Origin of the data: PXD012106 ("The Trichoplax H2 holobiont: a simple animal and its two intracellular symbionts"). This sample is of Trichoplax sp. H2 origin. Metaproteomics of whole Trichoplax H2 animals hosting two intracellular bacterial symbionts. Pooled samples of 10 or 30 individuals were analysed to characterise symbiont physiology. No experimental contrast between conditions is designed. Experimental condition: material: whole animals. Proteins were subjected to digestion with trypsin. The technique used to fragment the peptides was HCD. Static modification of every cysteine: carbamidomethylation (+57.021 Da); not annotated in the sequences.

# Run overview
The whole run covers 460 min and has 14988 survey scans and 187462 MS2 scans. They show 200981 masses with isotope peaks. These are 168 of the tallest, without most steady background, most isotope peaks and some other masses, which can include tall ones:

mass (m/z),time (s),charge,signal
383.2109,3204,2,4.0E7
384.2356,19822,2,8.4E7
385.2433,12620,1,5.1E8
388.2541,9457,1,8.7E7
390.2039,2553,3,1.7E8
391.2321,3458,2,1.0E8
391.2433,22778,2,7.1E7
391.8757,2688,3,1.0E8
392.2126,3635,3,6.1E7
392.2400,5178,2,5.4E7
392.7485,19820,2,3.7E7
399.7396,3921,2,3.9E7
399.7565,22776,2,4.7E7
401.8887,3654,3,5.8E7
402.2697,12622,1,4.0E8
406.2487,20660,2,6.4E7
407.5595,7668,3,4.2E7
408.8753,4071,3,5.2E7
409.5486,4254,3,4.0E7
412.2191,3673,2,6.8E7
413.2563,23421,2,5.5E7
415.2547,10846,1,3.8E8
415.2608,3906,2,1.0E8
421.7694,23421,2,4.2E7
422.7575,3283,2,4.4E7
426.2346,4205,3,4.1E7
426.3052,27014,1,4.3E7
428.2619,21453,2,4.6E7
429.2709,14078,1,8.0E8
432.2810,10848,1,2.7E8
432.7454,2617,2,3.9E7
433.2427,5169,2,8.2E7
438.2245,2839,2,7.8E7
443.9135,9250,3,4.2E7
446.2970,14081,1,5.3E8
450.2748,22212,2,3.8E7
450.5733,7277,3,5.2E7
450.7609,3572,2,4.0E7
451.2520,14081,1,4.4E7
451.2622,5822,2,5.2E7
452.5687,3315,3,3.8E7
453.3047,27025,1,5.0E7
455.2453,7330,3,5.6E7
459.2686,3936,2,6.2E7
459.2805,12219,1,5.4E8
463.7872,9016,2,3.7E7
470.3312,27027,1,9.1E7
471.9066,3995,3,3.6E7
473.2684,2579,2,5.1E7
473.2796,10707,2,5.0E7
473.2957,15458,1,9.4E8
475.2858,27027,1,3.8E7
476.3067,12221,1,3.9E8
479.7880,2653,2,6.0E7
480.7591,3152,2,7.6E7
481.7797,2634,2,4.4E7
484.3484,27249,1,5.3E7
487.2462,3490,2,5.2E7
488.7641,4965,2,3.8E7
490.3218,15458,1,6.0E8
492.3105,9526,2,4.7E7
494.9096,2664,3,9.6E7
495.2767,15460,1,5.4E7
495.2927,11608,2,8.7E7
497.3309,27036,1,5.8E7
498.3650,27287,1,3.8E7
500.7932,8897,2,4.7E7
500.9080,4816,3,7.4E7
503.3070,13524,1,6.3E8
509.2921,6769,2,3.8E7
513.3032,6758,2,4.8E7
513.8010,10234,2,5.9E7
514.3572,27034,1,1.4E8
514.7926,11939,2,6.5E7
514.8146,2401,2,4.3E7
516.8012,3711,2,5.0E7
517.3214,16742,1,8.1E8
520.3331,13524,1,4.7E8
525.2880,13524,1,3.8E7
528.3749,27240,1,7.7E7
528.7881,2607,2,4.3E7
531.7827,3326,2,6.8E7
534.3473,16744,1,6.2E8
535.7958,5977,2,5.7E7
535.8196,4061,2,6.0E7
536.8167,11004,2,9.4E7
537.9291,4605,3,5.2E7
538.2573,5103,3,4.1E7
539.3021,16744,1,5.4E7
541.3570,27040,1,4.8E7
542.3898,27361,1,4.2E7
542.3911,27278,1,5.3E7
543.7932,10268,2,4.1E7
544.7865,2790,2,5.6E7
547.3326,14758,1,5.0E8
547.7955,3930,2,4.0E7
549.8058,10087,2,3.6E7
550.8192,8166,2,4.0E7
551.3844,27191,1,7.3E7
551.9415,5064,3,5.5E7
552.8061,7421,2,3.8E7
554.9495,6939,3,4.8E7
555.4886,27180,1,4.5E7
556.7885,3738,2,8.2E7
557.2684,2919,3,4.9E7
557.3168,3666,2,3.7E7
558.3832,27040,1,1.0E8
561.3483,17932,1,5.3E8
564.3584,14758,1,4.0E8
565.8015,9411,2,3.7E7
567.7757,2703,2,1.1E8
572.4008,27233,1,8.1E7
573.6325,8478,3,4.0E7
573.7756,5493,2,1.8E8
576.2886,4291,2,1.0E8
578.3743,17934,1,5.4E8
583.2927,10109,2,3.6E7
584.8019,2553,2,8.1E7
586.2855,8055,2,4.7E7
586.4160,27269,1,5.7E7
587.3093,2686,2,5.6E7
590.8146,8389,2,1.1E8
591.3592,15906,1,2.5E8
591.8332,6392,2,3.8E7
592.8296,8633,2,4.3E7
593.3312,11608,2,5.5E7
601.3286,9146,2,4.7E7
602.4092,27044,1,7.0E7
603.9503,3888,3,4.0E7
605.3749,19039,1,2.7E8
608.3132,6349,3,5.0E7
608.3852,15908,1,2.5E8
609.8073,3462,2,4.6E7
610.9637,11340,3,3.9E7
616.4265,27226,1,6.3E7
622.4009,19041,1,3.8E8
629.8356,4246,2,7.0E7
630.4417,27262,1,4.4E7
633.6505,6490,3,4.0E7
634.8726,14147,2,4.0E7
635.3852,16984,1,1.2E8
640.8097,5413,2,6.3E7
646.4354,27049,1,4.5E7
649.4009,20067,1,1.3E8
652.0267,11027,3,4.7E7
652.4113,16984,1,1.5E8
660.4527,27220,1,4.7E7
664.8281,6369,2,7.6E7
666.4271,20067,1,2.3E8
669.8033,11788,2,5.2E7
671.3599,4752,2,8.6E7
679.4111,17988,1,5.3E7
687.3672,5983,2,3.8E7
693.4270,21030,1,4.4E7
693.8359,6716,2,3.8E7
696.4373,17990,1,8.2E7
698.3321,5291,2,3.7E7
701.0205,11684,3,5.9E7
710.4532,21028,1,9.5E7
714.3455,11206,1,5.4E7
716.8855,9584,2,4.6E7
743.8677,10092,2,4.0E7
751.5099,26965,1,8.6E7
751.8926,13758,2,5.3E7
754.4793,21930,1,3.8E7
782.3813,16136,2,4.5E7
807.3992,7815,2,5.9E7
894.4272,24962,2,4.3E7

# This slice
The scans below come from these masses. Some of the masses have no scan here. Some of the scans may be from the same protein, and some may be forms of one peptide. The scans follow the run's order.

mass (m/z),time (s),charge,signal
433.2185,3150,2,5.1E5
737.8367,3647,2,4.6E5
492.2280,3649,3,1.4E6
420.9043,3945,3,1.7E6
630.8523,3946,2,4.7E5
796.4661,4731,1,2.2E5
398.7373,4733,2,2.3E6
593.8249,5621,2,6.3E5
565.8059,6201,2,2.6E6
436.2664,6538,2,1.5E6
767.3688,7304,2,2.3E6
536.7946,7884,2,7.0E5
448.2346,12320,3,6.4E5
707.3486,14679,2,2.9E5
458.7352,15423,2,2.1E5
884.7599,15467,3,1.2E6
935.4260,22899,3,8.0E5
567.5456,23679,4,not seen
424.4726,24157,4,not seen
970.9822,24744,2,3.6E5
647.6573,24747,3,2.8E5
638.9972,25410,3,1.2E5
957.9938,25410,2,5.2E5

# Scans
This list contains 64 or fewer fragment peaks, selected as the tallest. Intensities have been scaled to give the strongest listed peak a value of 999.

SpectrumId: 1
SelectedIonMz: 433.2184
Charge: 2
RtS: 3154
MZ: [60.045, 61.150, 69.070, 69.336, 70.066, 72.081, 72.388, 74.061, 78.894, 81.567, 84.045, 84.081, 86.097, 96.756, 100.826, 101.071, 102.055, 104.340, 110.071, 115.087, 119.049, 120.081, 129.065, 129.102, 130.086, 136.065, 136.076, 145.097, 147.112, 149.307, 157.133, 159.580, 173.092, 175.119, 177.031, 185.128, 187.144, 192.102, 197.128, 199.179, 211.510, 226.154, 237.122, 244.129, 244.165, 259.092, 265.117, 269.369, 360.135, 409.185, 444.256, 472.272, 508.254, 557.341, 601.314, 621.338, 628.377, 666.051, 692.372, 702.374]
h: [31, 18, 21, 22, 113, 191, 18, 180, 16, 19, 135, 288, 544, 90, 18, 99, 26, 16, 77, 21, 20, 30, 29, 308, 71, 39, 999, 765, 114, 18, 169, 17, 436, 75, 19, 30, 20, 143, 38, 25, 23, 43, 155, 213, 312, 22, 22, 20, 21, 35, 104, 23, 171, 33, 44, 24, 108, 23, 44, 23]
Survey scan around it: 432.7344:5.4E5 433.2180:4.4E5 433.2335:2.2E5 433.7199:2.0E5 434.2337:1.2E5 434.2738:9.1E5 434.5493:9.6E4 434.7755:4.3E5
Likeliest peptide: YTEEVPK 98%
Peak annotations: 147.11 y1; 244.17 y2; 472.27 y4; 601.31 y5; 702.37 y6; 265.12 b2; 129.10 y1-H2O; 130.09 y1-NH3; 226.15 y2-H2O; 237.12 a2; 360.14 int(TEE); 70.07 immonium P; 72.08 immonium V; 74.06 immonium T; 84.05 immonium E-H2O; 84.08 immonium K-NH3; 102.06 immonium E; 136.08 immonium Y
Looks chimeric with: TAAIVM[Oxidation]SR [z=2] - 173.09 b2; 175.12 y1; 244.13 b3; 409.19 y3; 508.25 y4; 621.34 y5; 692.37 y6

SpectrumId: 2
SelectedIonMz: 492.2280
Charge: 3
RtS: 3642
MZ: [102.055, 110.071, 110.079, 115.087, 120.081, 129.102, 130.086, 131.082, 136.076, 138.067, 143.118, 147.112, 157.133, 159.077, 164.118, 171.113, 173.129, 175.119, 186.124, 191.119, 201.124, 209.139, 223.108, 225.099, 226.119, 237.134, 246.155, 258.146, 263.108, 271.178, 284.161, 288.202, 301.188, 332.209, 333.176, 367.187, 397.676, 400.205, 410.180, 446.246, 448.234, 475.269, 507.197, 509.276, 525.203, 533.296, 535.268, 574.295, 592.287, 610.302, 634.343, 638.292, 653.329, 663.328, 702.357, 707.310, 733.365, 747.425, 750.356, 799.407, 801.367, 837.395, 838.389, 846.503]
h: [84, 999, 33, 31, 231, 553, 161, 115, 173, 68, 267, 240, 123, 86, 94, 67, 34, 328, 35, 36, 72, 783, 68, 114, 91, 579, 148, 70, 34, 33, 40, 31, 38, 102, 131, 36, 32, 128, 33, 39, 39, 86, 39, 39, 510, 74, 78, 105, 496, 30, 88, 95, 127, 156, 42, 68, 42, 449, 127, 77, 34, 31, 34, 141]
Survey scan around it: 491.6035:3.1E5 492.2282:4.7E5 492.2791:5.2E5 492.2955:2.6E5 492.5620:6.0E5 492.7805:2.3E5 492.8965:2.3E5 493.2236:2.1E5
Likeliest peptide: HSGQDLSSAGSCLR 99%
Peak annotations: 175.12 y1; 288.20 y2; 448.23 y3; 535.27 y4; 592.29 y5; 663.33 y6; 750.36 y7; 837.40 y8; 225.10 b2; 410.18 b4; 525.20 b5; 263.11 b5^2+; 638.29 b6; 271.18 y2-NH3; 507.20 b5-H2O; 707.31 b7-H2O; 397.68 b8-H2O^2+; 110.07 immonium H
Looks chimeric with: HVLTSLGEK [z=2] - 147.11 y1; 237.13 b2; 333.18 y3; 533.30 y5; 634.34 y6; 747.43 y7

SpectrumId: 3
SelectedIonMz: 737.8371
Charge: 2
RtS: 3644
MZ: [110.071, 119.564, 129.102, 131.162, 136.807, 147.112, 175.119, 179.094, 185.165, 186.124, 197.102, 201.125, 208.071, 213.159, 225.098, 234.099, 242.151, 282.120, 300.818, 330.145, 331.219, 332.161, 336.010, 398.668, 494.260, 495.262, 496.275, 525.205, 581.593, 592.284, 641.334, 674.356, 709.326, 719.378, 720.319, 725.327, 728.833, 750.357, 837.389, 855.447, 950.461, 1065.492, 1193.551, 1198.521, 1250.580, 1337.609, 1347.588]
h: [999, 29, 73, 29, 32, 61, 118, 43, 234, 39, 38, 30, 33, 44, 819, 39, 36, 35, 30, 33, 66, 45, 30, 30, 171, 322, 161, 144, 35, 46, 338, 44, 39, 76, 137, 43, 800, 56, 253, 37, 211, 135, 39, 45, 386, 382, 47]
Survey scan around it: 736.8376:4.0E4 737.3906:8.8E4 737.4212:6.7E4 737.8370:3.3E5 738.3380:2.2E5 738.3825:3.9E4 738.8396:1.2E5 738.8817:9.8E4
Same neutral mass as scan 2, in a different charge state and at about the same time. Recurring here: scan 2's b2, b5, y1, y5, y7 and y8.
Likeliest peptide: HSGQDLSSAGSCLR 99%
Peak annotations: 175.12 y1; 592.28 y5; 750.36 y7; 837.39 y8; 950.46 y9; 1065.49 y10; 1193.55 y11; 1250.58 y12; 1337.61 y13; 225.10 b2; 282.12 b3; 525.21 b5; 725.33 b7; 197.10 a2; 728.83 precursor-H2O^2+; 201.13 int(LS); 110.07 immonium H

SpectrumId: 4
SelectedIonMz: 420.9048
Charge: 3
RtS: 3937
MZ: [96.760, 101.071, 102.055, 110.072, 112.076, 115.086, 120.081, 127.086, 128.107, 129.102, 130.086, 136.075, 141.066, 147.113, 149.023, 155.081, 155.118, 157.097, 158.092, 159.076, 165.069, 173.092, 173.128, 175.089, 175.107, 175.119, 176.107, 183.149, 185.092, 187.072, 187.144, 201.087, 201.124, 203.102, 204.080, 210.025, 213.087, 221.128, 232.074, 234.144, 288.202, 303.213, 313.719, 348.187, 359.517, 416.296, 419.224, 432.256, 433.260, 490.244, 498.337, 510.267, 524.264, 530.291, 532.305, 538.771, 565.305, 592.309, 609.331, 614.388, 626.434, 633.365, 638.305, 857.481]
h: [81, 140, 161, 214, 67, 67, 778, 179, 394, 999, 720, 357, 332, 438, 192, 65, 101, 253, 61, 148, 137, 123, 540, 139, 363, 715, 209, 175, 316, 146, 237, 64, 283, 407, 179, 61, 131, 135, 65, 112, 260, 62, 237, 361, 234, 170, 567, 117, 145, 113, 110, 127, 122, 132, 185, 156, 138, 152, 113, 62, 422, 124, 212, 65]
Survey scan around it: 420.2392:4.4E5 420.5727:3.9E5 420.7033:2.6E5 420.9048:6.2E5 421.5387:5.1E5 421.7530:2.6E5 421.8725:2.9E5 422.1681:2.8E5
Likeliest peptide: AMKPTVTIAGGSK 90%
Peak annotations: 147.11 y1; 234.14 y2; 348.19 y4; 419.22 y5; 532.31 y6; 129.10 y1-H2O; 130.09 y1-NH3; 175.09 a2

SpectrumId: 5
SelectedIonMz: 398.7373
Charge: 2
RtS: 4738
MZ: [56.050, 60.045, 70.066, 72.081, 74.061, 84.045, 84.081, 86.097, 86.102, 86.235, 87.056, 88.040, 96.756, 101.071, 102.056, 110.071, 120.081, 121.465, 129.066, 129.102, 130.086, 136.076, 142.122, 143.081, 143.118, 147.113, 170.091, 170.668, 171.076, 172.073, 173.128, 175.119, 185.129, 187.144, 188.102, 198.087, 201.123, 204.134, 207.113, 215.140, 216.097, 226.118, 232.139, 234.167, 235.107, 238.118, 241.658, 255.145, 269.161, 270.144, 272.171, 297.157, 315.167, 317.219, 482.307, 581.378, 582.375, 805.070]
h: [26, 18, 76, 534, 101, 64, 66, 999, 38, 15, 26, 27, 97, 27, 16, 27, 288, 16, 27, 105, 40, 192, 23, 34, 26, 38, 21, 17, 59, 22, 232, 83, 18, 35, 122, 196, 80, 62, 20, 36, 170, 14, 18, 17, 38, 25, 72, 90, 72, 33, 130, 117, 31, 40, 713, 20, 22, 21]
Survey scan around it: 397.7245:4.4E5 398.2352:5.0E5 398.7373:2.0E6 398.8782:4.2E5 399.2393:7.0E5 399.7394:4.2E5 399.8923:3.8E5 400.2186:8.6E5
Likeliest peptide: NTVPIPR 90%
Peak annotations: 175.12 y1; 272.17 y2; 482.31 y4; 241.66 y4^2+; 581.38 y5; 216.10 b2; 315.17 b3; 255.15 y2-NH3; 198.09 b2-H2O; 297.16 b3-H2O; 87.06 a1; 188.10 a2; 173.13 int(TV-CO); 201.12 int(TV); 70.07 immonium P; 72.08 immonium V; 74.06 immonium T; 86.10 immonium L/I

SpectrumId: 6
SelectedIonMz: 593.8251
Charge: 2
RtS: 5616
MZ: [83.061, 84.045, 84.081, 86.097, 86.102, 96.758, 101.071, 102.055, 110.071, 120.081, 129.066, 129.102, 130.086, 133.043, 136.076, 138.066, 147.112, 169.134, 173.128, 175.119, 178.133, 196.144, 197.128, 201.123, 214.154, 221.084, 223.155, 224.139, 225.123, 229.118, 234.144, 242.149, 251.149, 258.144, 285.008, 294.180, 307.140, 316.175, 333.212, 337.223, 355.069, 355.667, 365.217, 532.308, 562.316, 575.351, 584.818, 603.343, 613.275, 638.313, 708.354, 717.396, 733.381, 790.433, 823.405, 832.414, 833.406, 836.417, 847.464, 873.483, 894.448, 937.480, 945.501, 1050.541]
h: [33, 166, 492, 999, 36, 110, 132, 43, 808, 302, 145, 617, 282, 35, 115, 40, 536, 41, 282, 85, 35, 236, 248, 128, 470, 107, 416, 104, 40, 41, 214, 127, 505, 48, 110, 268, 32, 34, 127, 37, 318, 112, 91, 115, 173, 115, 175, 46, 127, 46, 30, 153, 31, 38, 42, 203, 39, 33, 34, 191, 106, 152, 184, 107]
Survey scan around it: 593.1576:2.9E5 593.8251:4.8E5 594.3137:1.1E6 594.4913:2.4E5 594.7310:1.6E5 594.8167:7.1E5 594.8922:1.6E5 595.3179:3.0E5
Likeliest peptide: QILDNAAQVSK 99%
Peak annotations: 147.11 y1; 234.14 y2; 333.21 y3; 532.31 y5; 603.34 y6; 832.41 y8; 945.50 y9; 242.15 b2; 129.10 y1-H2O; 130.09 y1-NH3; 258.14 y5-NH3^2+; 224.14 b2-H2O; 225.12 b2-NH3; 337.22 b3-H2O; 638.31 b6-NH3; 836.42 b8-H2O; 101.07 a1; 214.15 a2; 584.82 precursor-H2O^2+; 84.05 immonium Q-NH3; 84.08 immonium K-NH3; 86.10 immonium L/I
Looks chimeric with: HLM[Oxidation]SQPLAFK [z=2] - 251.15 b2; 294.18 y2; 365.22 y3; 575.35 y5; 613.28 b5; 894.45 b8; 937.48 y8

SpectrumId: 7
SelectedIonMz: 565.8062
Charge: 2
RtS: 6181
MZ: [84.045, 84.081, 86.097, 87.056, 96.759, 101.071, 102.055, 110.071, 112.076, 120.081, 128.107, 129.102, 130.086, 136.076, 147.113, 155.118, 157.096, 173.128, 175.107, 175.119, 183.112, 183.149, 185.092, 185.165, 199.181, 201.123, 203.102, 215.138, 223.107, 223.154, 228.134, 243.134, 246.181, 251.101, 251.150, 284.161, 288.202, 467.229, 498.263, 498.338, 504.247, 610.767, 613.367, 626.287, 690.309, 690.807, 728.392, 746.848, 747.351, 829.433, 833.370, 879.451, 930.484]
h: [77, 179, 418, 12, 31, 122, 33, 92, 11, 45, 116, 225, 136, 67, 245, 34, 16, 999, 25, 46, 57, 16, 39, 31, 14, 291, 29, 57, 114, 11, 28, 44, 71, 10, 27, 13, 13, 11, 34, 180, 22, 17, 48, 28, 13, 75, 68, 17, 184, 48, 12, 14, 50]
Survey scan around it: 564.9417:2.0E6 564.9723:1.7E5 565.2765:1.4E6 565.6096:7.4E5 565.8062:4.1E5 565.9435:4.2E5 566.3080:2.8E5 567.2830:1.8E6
Likeliest peptide: VTTTDDPIIR 99%
Peak annotations: 175.12 y1; 288.20 y2; 498.34 y4; 613.37 y5; 728.39 y6; 829.43 y7; 930.48 y8; 201.12 b2; 183.11 b2-H2O; 284.16 b3-H2O; 173.13 a2; 175.11 int(TT-CO); 185.09 int(TT-H2O); 203.10 int(TT); 86.10 immonium L/I

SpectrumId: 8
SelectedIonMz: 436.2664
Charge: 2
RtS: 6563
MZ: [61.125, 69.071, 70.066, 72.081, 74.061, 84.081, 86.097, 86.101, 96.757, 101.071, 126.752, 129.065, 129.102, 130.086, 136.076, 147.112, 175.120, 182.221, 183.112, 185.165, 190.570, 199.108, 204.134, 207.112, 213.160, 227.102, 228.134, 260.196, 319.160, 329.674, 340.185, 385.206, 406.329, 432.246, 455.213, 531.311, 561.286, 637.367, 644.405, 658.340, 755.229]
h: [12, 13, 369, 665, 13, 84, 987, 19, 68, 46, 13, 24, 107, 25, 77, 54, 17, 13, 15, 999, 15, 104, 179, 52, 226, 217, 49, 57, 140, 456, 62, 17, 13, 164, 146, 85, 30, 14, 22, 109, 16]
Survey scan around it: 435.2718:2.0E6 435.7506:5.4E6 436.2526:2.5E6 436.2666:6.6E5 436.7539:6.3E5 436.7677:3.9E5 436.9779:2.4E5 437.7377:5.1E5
Likeliest peptide: GAVLAAELK 98%
Peak annotations: 147.11 y1; 260.20 y2; 531.31 y5; 129.07 b2; 228.13 b3; 129.10 y1-H2O; 130.09 y1-NH3; 101.07 a2; 385.21 int(LAAE); 72.08 immonium V; 84.08 immonium K-NH3; 86.10 immonium L/I

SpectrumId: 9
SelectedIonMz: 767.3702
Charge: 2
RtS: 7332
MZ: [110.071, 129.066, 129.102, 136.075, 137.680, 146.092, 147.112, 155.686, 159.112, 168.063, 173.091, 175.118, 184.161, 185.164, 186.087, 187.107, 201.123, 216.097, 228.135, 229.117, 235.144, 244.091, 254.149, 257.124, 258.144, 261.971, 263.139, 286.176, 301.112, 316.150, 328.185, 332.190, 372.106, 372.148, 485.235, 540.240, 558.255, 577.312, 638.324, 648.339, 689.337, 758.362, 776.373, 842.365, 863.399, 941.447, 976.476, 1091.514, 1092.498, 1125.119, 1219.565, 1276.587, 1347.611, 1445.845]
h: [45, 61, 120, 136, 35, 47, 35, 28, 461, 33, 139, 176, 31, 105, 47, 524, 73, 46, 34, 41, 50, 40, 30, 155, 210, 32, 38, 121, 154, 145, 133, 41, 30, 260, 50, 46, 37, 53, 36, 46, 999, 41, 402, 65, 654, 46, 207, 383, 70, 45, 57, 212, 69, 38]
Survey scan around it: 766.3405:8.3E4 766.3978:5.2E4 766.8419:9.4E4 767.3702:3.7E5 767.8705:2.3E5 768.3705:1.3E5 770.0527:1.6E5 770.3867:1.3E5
Likeliest peptide: SVAGQDLSSPGSCLR 99%
Peak annotations: 175.12 y1; 689.34 y6; 776.37 y7; 863.40 y8; 976.48 y9; 1091.51 y10; 1219.57 y11; 1276.59 y12; 1347.61 y13; 187.11 b2; 258.14 b3; 558.26 b6; 758.36 b8; 540.24 b6-H2O; 159.11 a2; 129.07 int(AG); 186.09 int(GQ); 201.12 int(LS); 216.10 int(QD-CO); 228.14 int(VAG); 229.12 int(DL); 244.09 int(QD); 257.12 int(AGQ); 301.11 int(GQD); 316.15 int(DLS); 372.15 int(AGQD)

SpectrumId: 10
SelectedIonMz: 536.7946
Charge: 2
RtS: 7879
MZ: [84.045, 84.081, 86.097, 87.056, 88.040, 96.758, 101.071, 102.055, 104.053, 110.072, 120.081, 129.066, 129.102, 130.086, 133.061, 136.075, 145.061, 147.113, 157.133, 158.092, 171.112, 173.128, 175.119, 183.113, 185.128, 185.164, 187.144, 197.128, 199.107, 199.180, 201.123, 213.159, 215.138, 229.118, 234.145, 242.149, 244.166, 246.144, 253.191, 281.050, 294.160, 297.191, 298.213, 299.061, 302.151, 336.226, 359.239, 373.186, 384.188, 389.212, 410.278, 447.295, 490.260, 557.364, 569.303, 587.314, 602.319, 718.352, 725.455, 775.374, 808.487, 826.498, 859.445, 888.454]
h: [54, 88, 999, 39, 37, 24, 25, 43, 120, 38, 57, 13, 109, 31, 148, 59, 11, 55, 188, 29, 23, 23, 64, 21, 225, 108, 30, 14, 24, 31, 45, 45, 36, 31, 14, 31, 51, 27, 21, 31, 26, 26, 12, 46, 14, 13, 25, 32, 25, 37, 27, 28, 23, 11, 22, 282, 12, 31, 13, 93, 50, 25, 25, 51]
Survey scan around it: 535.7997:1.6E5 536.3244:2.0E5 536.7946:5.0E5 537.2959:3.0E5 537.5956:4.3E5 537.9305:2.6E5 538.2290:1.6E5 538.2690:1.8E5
Likeliest peptide: LALGMPTGQGK 99%
Peak annotations: 147.11 y1; 389.21 y4; 490.26 y5; 587.31 y6; 294.16 y6^2+; 718.35 y7; 775.37 y8; 888.45 y9; 185.13 b2; 298.21 b3; 129.10 y1-H2O; 130.09 y1-NH3; 569.30 y6-H2O; 157.13 a2; 171.11 int(LG); 199.11 int(PT); 242.15 int(ALG); 302.15 int(LGM); 373.19 int(ALGM); 384.19 int(PTGQ); 84.05 immonium Q-NH3; 84.08 immonium K-NH3; 86.10 immonium L/I; 101.07 immonium Q; 104.05 immonium M

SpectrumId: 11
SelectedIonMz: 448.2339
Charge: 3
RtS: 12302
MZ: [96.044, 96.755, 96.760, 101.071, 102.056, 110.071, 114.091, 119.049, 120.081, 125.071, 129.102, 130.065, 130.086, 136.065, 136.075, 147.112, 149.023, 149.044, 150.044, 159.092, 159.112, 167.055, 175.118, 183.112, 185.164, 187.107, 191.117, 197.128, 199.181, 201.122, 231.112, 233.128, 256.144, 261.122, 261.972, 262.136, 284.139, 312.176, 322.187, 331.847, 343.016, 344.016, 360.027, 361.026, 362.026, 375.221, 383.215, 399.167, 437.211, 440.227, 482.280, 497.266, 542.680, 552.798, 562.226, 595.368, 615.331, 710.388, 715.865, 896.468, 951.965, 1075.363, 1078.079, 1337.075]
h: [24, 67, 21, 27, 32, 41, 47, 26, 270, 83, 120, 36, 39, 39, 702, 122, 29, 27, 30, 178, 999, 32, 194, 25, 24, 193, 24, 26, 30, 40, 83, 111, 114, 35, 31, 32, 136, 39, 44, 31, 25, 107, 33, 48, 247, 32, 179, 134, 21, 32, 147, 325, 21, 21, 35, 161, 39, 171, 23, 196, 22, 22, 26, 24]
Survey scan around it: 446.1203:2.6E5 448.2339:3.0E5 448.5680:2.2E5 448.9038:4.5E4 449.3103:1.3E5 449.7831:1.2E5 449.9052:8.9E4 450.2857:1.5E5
Likeliest peptide: SVYPWDIVAHR 99%
Peak annotations: 175.12 y1; 312.18 y2; 383.22 y3; 482.28 y4; 595.37 y5; 710.39 y6; 896.47 y7; 497.27 y8^2+; 331.85 y8^3+; 187.11 b2; 233.13 y4-NH3^2+; 440.23 y7-NH3^2+; 159.11 a2; 256.14 int(PW-CO); 261.12 int(YP); 284.14 int(PW); 399.17 int(PWD); 562.23 int(YPWD); 110.07 immonium H; 136.08 immonium Y; 159.09 immonium W

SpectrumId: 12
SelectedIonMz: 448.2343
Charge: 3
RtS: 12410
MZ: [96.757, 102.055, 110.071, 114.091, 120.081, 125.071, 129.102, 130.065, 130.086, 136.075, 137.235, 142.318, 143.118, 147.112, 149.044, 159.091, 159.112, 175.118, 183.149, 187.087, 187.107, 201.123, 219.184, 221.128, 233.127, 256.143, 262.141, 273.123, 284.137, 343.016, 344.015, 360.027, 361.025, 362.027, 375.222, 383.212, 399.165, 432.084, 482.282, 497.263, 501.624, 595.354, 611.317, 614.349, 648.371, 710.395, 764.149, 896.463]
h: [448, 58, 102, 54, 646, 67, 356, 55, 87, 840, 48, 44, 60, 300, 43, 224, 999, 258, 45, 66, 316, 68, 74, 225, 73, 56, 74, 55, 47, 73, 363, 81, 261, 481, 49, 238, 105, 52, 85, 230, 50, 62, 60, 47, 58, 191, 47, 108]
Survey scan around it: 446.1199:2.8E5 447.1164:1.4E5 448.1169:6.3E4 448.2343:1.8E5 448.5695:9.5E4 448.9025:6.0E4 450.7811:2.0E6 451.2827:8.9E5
The same precursor as scan 11, but 2 min later. The peaks in common include scan 11's b2, y1, y3, y4, y6, y7 and y8^2+.
Likeliest peptide: SVYPWDIVAHR 99%
Peak annotations: 175.12 y1; 383.21 y3; 482.28 y4; 710.40 y6; 896.46 y7; 497.26 y8^2+; 187.11 b2; 159.11 a2; 256.14 int(PW-CO); 284.14 int(PW); 399.17 int(PWD); 611.32 int(PWDIV); 110.07 immonium H; 136.08 immonium Y; 159.09 immonium W

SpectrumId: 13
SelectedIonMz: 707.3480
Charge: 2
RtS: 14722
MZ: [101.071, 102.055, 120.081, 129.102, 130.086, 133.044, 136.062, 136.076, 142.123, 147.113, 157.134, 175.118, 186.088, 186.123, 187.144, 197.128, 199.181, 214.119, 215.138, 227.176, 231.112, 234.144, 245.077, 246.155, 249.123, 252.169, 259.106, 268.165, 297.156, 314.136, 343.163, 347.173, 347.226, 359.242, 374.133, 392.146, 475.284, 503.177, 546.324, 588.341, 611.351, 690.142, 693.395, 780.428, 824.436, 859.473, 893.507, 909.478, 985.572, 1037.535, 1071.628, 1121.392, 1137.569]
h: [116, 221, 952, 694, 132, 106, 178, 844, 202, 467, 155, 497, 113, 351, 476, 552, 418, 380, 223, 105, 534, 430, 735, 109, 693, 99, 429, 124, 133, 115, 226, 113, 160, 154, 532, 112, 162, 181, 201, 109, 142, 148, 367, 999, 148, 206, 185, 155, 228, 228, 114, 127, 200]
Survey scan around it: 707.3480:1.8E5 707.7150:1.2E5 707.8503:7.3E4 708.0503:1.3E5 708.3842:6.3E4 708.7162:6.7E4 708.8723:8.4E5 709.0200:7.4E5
Likeliest peptide: EFDEISFAQLSK 99%
Peak annotations: 147.11 y1; 234.14 y2; 347.23 y3; 475.28 y4; 546.32 y5; 693.40 y6; 780.43 y7; 893.51 y8; 1137.57 y10; 392.15 b3; 129.10 y1-H2O; 130.09 y1-NH3; 259.11 b2-H2O; 374.13 b3-H2O; 503.18 b4-H2O; 102.06 a1; 249.12 a2; 245.08 int(DE); 347.17 int(FAQ); 101.07 immonium Q; 120.08 immonium F

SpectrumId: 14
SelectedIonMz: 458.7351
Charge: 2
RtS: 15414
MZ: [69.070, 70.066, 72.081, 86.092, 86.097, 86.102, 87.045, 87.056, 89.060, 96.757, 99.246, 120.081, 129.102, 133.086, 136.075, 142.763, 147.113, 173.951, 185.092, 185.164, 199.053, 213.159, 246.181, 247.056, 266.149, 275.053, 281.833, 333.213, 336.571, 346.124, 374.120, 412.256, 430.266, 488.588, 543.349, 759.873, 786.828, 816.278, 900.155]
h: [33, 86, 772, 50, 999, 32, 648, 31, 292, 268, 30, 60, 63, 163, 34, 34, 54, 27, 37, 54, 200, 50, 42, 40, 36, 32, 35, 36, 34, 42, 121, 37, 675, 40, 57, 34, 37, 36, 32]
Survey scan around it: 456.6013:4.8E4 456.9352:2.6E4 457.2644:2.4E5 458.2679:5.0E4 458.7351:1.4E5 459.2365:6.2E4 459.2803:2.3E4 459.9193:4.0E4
Likeliest peptide: ANHFNSVK 30%
Peak annotations: 147.11 y1; 246.18 y2; 333.21 y3; 129.10 y1-H2O; 72.08 immonium V; 87.06 immonium N; 120.08 immonium F

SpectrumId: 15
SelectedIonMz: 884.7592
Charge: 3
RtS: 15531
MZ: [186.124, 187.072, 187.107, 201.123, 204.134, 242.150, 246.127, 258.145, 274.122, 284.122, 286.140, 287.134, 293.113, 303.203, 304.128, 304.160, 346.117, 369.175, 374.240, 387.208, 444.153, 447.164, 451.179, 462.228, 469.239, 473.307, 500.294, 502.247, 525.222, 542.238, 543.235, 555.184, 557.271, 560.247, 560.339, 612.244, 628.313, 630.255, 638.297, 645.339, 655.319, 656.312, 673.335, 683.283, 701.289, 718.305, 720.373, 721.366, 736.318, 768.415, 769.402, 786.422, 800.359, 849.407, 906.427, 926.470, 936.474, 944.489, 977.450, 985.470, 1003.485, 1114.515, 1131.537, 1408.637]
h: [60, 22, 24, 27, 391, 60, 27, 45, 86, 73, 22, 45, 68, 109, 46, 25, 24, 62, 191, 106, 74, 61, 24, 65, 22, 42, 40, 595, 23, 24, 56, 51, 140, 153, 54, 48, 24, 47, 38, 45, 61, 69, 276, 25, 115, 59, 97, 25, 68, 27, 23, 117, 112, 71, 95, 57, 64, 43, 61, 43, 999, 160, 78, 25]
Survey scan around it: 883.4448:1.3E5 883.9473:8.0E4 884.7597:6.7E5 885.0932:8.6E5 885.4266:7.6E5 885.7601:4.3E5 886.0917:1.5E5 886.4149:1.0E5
Likeliest peptide: no reliable match

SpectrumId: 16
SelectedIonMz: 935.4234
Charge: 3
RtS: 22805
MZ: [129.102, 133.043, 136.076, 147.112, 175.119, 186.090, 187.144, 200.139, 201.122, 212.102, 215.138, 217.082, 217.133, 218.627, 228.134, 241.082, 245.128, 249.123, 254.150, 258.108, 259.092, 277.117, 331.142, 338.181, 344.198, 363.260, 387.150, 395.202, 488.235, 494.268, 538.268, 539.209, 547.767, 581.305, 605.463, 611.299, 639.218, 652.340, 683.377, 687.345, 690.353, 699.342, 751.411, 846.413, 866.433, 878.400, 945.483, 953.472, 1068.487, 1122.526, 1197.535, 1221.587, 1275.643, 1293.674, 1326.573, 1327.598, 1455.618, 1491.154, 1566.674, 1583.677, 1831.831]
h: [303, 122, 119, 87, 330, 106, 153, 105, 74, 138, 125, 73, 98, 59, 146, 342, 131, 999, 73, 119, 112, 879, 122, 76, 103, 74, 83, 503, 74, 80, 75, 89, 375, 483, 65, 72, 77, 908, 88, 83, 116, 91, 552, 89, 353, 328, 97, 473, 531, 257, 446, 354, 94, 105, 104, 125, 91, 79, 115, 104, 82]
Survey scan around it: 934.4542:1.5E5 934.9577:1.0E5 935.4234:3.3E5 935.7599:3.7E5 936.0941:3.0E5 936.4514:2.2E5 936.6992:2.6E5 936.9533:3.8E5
Likeliest peptide: FEFDKPNPFVQEEEDSDVASVGYR 99%
Peak annotations: 175.12 y1; 338.18 y2; 395.20 y3; 494.27 y4; 581.31 y5; 652.34 y6; 751.41 y7; 866.43 y8; 953.47 y9; 1068.49 y10; 1197.54 y11; 1326.57 y12; 1455.62 y13; 1583.68 y14; 277.12 b2; 539.21 b4; 878.40 b7; 488.24 b8^2+; 1122.53 b9; 1221.59 b10; 611.30 b10^2+; 1566.67 y14-NH3; 249.12 a2; 200.14 int(VQ-CO); 212.10 int(PN); 217.13 int(PF-CO); 228.13 int(VQ); 241.08 int(EE-H2O); 245.13 int(PF); 258.11 int(QE); 259.09 int(EE); 344.20 int(PFV); 387.15 int(QEE); 136.08 immonium Y

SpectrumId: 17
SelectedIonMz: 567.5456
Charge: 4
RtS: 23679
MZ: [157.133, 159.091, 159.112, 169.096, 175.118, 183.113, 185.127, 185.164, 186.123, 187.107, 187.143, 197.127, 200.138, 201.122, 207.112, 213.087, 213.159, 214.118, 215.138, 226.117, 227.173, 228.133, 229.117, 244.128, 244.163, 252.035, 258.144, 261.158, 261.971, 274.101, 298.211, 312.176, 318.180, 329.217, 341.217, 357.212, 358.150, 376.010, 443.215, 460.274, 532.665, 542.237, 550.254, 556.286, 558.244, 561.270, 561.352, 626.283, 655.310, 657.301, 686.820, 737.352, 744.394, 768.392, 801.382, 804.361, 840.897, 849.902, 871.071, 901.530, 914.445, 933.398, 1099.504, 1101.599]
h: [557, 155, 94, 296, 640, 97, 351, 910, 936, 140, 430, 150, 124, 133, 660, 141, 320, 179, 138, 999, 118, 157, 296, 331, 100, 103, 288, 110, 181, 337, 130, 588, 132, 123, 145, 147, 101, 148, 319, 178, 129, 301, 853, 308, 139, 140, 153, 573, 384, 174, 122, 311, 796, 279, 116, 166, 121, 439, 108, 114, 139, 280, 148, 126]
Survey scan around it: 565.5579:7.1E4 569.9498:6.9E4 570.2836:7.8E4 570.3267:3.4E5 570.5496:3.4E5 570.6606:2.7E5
Likeliest peptide: VIVSGLPQTGSWQDLKDHMR 90%
Peak annotations: 175.12 y1; 443.22 y3; 558.24 y4; 914.45 y7; 686.82 y11^2+; 737.35 y12^2+; 801.38 y13^2+; 849.90 y14^2+; 213.16 b2; 840.90 y14-H2O^2+; 185.16 a2; 226.12 int(VSG-H2O); 244.13 int(VSG); 258.14 int(SGL); 357.21 int(DLK); 657.30 int(PQTGSW); 159.09 immonium W

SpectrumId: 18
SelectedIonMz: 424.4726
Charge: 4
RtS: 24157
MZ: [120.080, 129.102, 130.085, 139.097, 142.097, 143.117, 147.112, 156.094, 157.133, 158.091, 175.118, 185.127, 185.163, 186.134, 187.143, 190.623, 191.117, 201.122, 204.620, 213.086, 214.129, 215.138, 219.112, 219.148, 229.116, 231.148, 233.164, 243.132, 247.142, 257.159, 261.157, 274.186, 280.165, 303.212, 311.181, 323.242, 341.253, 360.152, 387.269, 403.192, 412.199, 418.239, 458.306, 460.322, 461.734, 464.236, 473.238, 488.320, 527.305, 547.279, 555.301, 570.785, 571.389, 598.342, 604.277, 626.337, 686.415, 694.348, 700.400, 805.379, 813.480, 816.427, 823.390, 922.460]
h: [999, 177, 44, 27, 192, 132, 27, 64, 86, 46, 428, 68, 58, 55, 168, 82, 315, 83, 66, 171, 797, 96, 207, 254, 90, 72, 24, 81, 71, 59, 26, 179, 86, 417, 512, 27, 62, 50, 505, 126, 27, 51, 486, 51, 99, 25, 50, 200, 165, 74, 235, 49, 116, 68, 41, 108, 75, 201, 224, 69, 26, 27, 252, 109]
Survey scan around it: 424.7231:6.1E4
Likeliest peptide: RGPPFAFVEFEDKR 99%
Peak annotations: 175.12 y1; 303.21 y2; 418.24 y3; 547.28 y4; 694.35 y5; 823.39 y6; 412.20 y6^2+; 922.46 y7; 461.73 y7^2+; 570.79 y9^2+; 214.13 b2; 311.18 b3; 156.09 b3^2+; 204.62 b4^2+; 555.30 b5; 626.34 b6; 158.09 y1-NH3; 805.38 y6-H2O; 403.19 y6-H2O^2+; 186.13 a2; 527.31 a5; 598.34 a6; 191.12 int(FA-CO); 201.12 int(VE-CO); 219.11 int(FA); 219.15 int(FV-CO); 229.12 int(VE); 247.14 int(FV); 120.08 immonium F

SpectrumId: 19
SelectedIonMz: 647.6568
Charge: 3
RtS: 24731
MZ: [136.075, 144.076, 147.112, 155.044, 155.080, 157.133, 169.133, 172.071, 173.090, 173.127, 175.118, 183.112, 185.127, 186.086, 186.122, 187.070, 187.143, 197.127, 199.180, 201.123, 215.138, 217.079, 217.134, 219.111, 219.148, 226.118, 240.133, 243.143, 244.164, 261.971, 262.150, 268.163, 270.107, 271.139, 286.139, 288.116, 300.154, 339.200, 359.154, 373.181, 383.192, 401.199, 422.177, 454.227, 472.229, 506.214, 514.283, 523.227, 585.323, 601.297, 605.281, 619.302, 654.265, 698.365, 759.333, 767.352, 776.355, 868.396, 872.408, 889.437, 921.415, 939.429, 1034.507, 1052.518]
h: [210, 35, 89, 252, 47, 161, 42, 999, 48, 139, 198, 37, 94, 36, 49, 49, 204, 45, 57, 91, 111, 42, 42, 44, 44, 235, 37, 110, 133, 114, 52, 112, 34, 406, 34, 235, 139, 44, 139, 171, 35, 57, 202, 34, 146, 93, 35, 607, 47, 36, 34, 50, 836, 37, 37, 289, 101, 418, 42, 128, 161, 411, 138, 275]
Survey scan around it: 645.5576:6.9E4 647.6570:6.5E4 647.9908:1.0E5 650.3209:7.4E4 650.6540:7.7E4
Likeliest peptide: GNVFATDAIIATLMTCSR 99%
Peak annotations: 175.12 y1; 262.15 y2; 422.18 y3; 523.23 y4; 654.27 y5; 767.35 y6; 868.40 y7; 939.43 y8; 1052.52 y9; 172.07 b2; 271.14 b3; 776.36 b8; 889.44 b9; 921.42 y8-H2O; 1034.51 y9-H2O; 155.04 b2-NH3; 759.33 b8-NH3; 872.41 b9-NH3; 144.08 a2; 243.14 a3; 155.08 int(AT-H2O); 157.13 int(AI-CO); 173.09 int(AT); 185.13 int(AI); 187.07 int(DA); 187.14 int(TL-CO); 197.13 int(TL-H2O); 215.14 int(TL); 217.08 int(TD); 219.11 int(FA); 270.11 int(ATD-H2O); 288.12 int(ATD); 300.15 int(DAI); 359.15 int(ATDA); 401.20 int(TDAI)

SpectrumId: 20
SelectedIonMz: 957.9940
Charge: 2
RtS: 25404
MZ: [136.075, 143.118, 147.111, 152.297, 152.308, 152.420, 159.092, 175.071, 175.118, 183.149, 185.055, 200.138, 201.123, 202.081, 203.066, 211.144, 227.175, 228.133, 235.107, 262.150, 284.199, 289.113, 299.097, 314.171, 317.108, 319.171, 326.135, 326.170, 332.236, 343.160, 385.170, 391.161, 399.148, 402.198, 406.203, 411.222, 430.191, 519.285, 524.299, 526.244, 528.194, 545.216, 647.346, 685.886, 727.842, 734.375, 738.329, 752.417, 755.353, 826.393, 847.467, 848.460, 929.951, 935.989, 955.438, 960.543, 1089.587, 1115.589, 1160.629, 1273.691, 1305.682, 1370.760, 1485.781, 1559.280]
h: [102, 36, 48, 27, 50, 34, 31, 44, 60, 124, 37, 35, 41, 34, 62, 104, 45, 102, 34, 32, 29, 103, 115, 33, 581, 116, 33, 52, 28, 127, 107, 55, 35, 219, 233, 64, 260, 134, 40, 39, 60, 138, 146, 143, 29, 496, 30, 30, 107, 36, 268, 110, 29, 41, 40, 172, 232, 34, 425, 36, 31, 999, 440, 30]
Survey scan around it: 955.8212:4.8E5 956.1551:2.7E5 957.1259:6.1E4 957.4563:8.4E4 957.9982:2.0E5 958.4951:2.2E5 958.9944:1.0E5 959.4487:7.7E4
Likeliest peptide: DSNIDPIAELLSQLSGSR 99%
Peak annotations: 175.12 y1; 262.15 y2; 319.17 y3; 406.20 y4; 519.29 y5; 647.35 y6; 734.38 y7; 847.47 y8; 960.54 y9; 1089.59 y10; 1160.63 y11; 1273.69 y12; 1370.76 y13; 685.89 y13^2+; 1485.78 y14; 203.07 b2; 317.11 b3; 430.19 b4; 545.22 b5; 755.35 b7; 826.39 b8; 955.44 b9; 185.06 b2-H2O; 299.10 b3-H2O; 528.19 b5-NH3; 738.33 b7-NH3; 175.07 a2; 289.11 a3; 402.20 a4; 183.15 int(PI-CO); 200.14 int(NI-CO); 201.12 int(LS); 202.08 int(SN); 211.14 int(PI); 227.18 int(LL); 228.13 int(NI); 314.17 int(IAE); 326.17 int(IDP); 343.16 int(NID); 411.22 int(PIAE)

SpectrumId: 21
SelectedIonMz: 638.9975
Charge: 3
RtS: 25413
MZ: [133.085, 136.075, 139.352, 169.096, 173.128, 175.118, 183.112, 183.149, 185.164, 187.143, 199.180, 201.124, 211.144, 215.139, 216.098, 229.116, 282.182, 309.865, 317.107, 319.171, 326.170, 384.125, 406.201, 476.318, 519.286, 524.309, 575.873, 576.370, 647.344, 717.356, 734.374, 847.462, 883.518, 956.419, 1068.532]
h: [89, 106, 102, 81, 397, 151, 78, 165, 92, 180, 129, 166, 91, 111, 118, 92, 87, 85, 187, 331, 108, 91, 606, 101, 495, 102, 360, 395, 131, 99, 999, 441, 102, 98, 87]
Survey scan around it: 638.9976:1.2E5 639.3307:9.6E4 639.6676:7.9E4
Same neutral mass as scan 20, in a different charge state and at about the same time. Shared peaks include that scan's b3, y1, y3, y4, y5, y6, y7 and y8.
Likeliest peptide: DSNIDPIAELLSQLSGSR 90%
Peak annotations: 175.12 y1; 319.17 y3; 406.20 y4; 519.29 y5; 647.34 y6; 734.37 y7; 847.46 y8; 317.11 b3; 717.36 y7-NH3; 173.13 int(LS-CO); 183.11 int(LS-H2O); 183.15 int(PI-CO); 201.12 int(LS); 211.14 int(PI); 216.10 int(SQ); 229.12 int(ID); 282.18 int(PIA); 326.17 int(IDP); 524.31 int(PIAEL)

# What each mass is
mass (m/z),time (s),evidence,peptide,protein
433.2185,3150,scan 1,YTEEVPK,UDP-glucuronosyltransferase (B3SCS2)
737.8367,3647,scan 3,HSGQDLSSAGSCLR,Collagen IV NC1 domain-containing protein (B3S7P7)
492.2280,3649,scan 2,HSGQDLSSAGSCLR,Collagen IV NC1 domain-containing protein (B3S7P7)
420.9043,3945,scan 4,AMKPTVTIAGGSK,Copper acquisition factor BIM1-like domain-containing protein (B3S475)
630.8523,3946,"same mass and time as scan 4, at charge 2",AMKPTVTIAGGSK,Copper acquisition factor BIM1-like domain-containing protein (B3S475)
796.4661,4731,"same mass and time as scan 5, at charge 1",NTVPIPR,PSP proline-rich domain-containing protein (B3RJS6)
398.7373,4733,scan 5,NTVPIPR,PSP proline-rich domain-containing protein (B3RJS6)
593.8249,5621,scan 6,QILDNAAQVSK,UDP-glucuronosyltransferase (B3SCS2)
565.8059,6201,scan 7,VTTTDDPIIR,Eukaryotic translation initiation factor 3 subunit D (B3RPZ1)
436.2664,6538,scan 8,GAVLAAELK,Eukaryotic translation initiation factor 3 subunit D (B3RPZ1)
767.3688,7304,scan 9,SVAGQDLSSPGSCLR,Collagen IV NC1 domain-containing protein (B3S7P7)
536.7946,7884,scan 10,LALGMPTGQGK,PSP proline-rich domain-containing protein (B3RJS6)
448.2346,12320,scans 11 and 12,SVYPWDIVAHR,Eukaryotic translation initiation factor 3 subunit D (B3RPZ1)
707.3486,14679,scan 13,EFDEISFAQLSK,Eukaryotic translation initiation factor 3 subunit D (B3RPZ1)
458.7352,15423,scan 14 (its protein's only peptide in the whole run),ANHFNSVK (only a guess),"Rho-GAP domain-containing protein (B3RUX8), if the peptide is right (rests on one peptide)"
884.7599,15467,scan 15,unassigned,-
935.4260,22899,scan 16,FEFDKPNPFVQEEEDSDVASVGYR,Eukaryotic translation initiation factor 3 subunit D (B3RPZ1)
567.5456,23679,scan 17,VIVSGLPQTGSWQDLKDHMR,RRM domain-containing protein (B3RJV7)
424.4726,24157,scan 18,RGPPFAFVEFEDKR,RRM domain-containing protein (B3RJV7)
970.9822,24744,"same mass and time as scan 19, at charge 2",GNVFATDAIIATLMTCSR,Eukaryotic translation initiation factor 3 subunit D (B3RPZ1)
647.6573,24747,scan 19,GNVFATDAIIATLMTCSR,Eukaryotic translation initiation factor 3 subunit D (B3RPZ1)
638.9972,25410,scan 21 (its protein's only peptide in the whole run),DSNIDPIAELLSQLSGSR,Uncharacterized protein (B3S371) (rests on one peptide)
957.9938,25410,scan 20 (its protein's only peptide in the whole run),DSNIDPIAELLSQLSGSR,Uncharacterized protein (B3S371) (rests on one peptide)

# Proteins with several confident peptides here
- Scans 1 and 6: 2 peptides of UDP-glucuronosyltransferase (TRIADDRAFT_62077, B3SCS2, Trichoplax adhaerens). These scans cover residues 321-327 and 420-430 of its 514 residues.
- Scans 2, 3 and 9: 2 peptides of Collagen IV NC1 domain-containing protein (TRIADDRAFT_30529, B3S7P7, Trichoplax adhaerens). These scans cover residues 103-116 and 211-225 of its 292 residues.
- Scans 5 and 10: 2 peptides of PSP proline-rich domain-containing protein (TRIADDRAFT_20192, B3RJS6, Trichoplax adhaerens). These scans cover residues 53-59 and 172-182 of its 450 residues.
- Scans 7, 8, 11, 12, 13, 16 and 19: 6 peptides of Eukaryotic translation initiation factor 3 subunit D (TRIADDRAFT_20515, B3RPZ1, Trichoplax adhaerens). These scans cover residues 172-183, 229-238, 244-272, 335-358 and 421-429 of its 549 residues.
- Scans 17 and 18: 2 peptides of RRM domain-containing protein (TRIADDRAFT_49822, B3RJV7, Trichoplax adhaerens). These scans cover residues 43-56 and 113-132 of its 223 residues.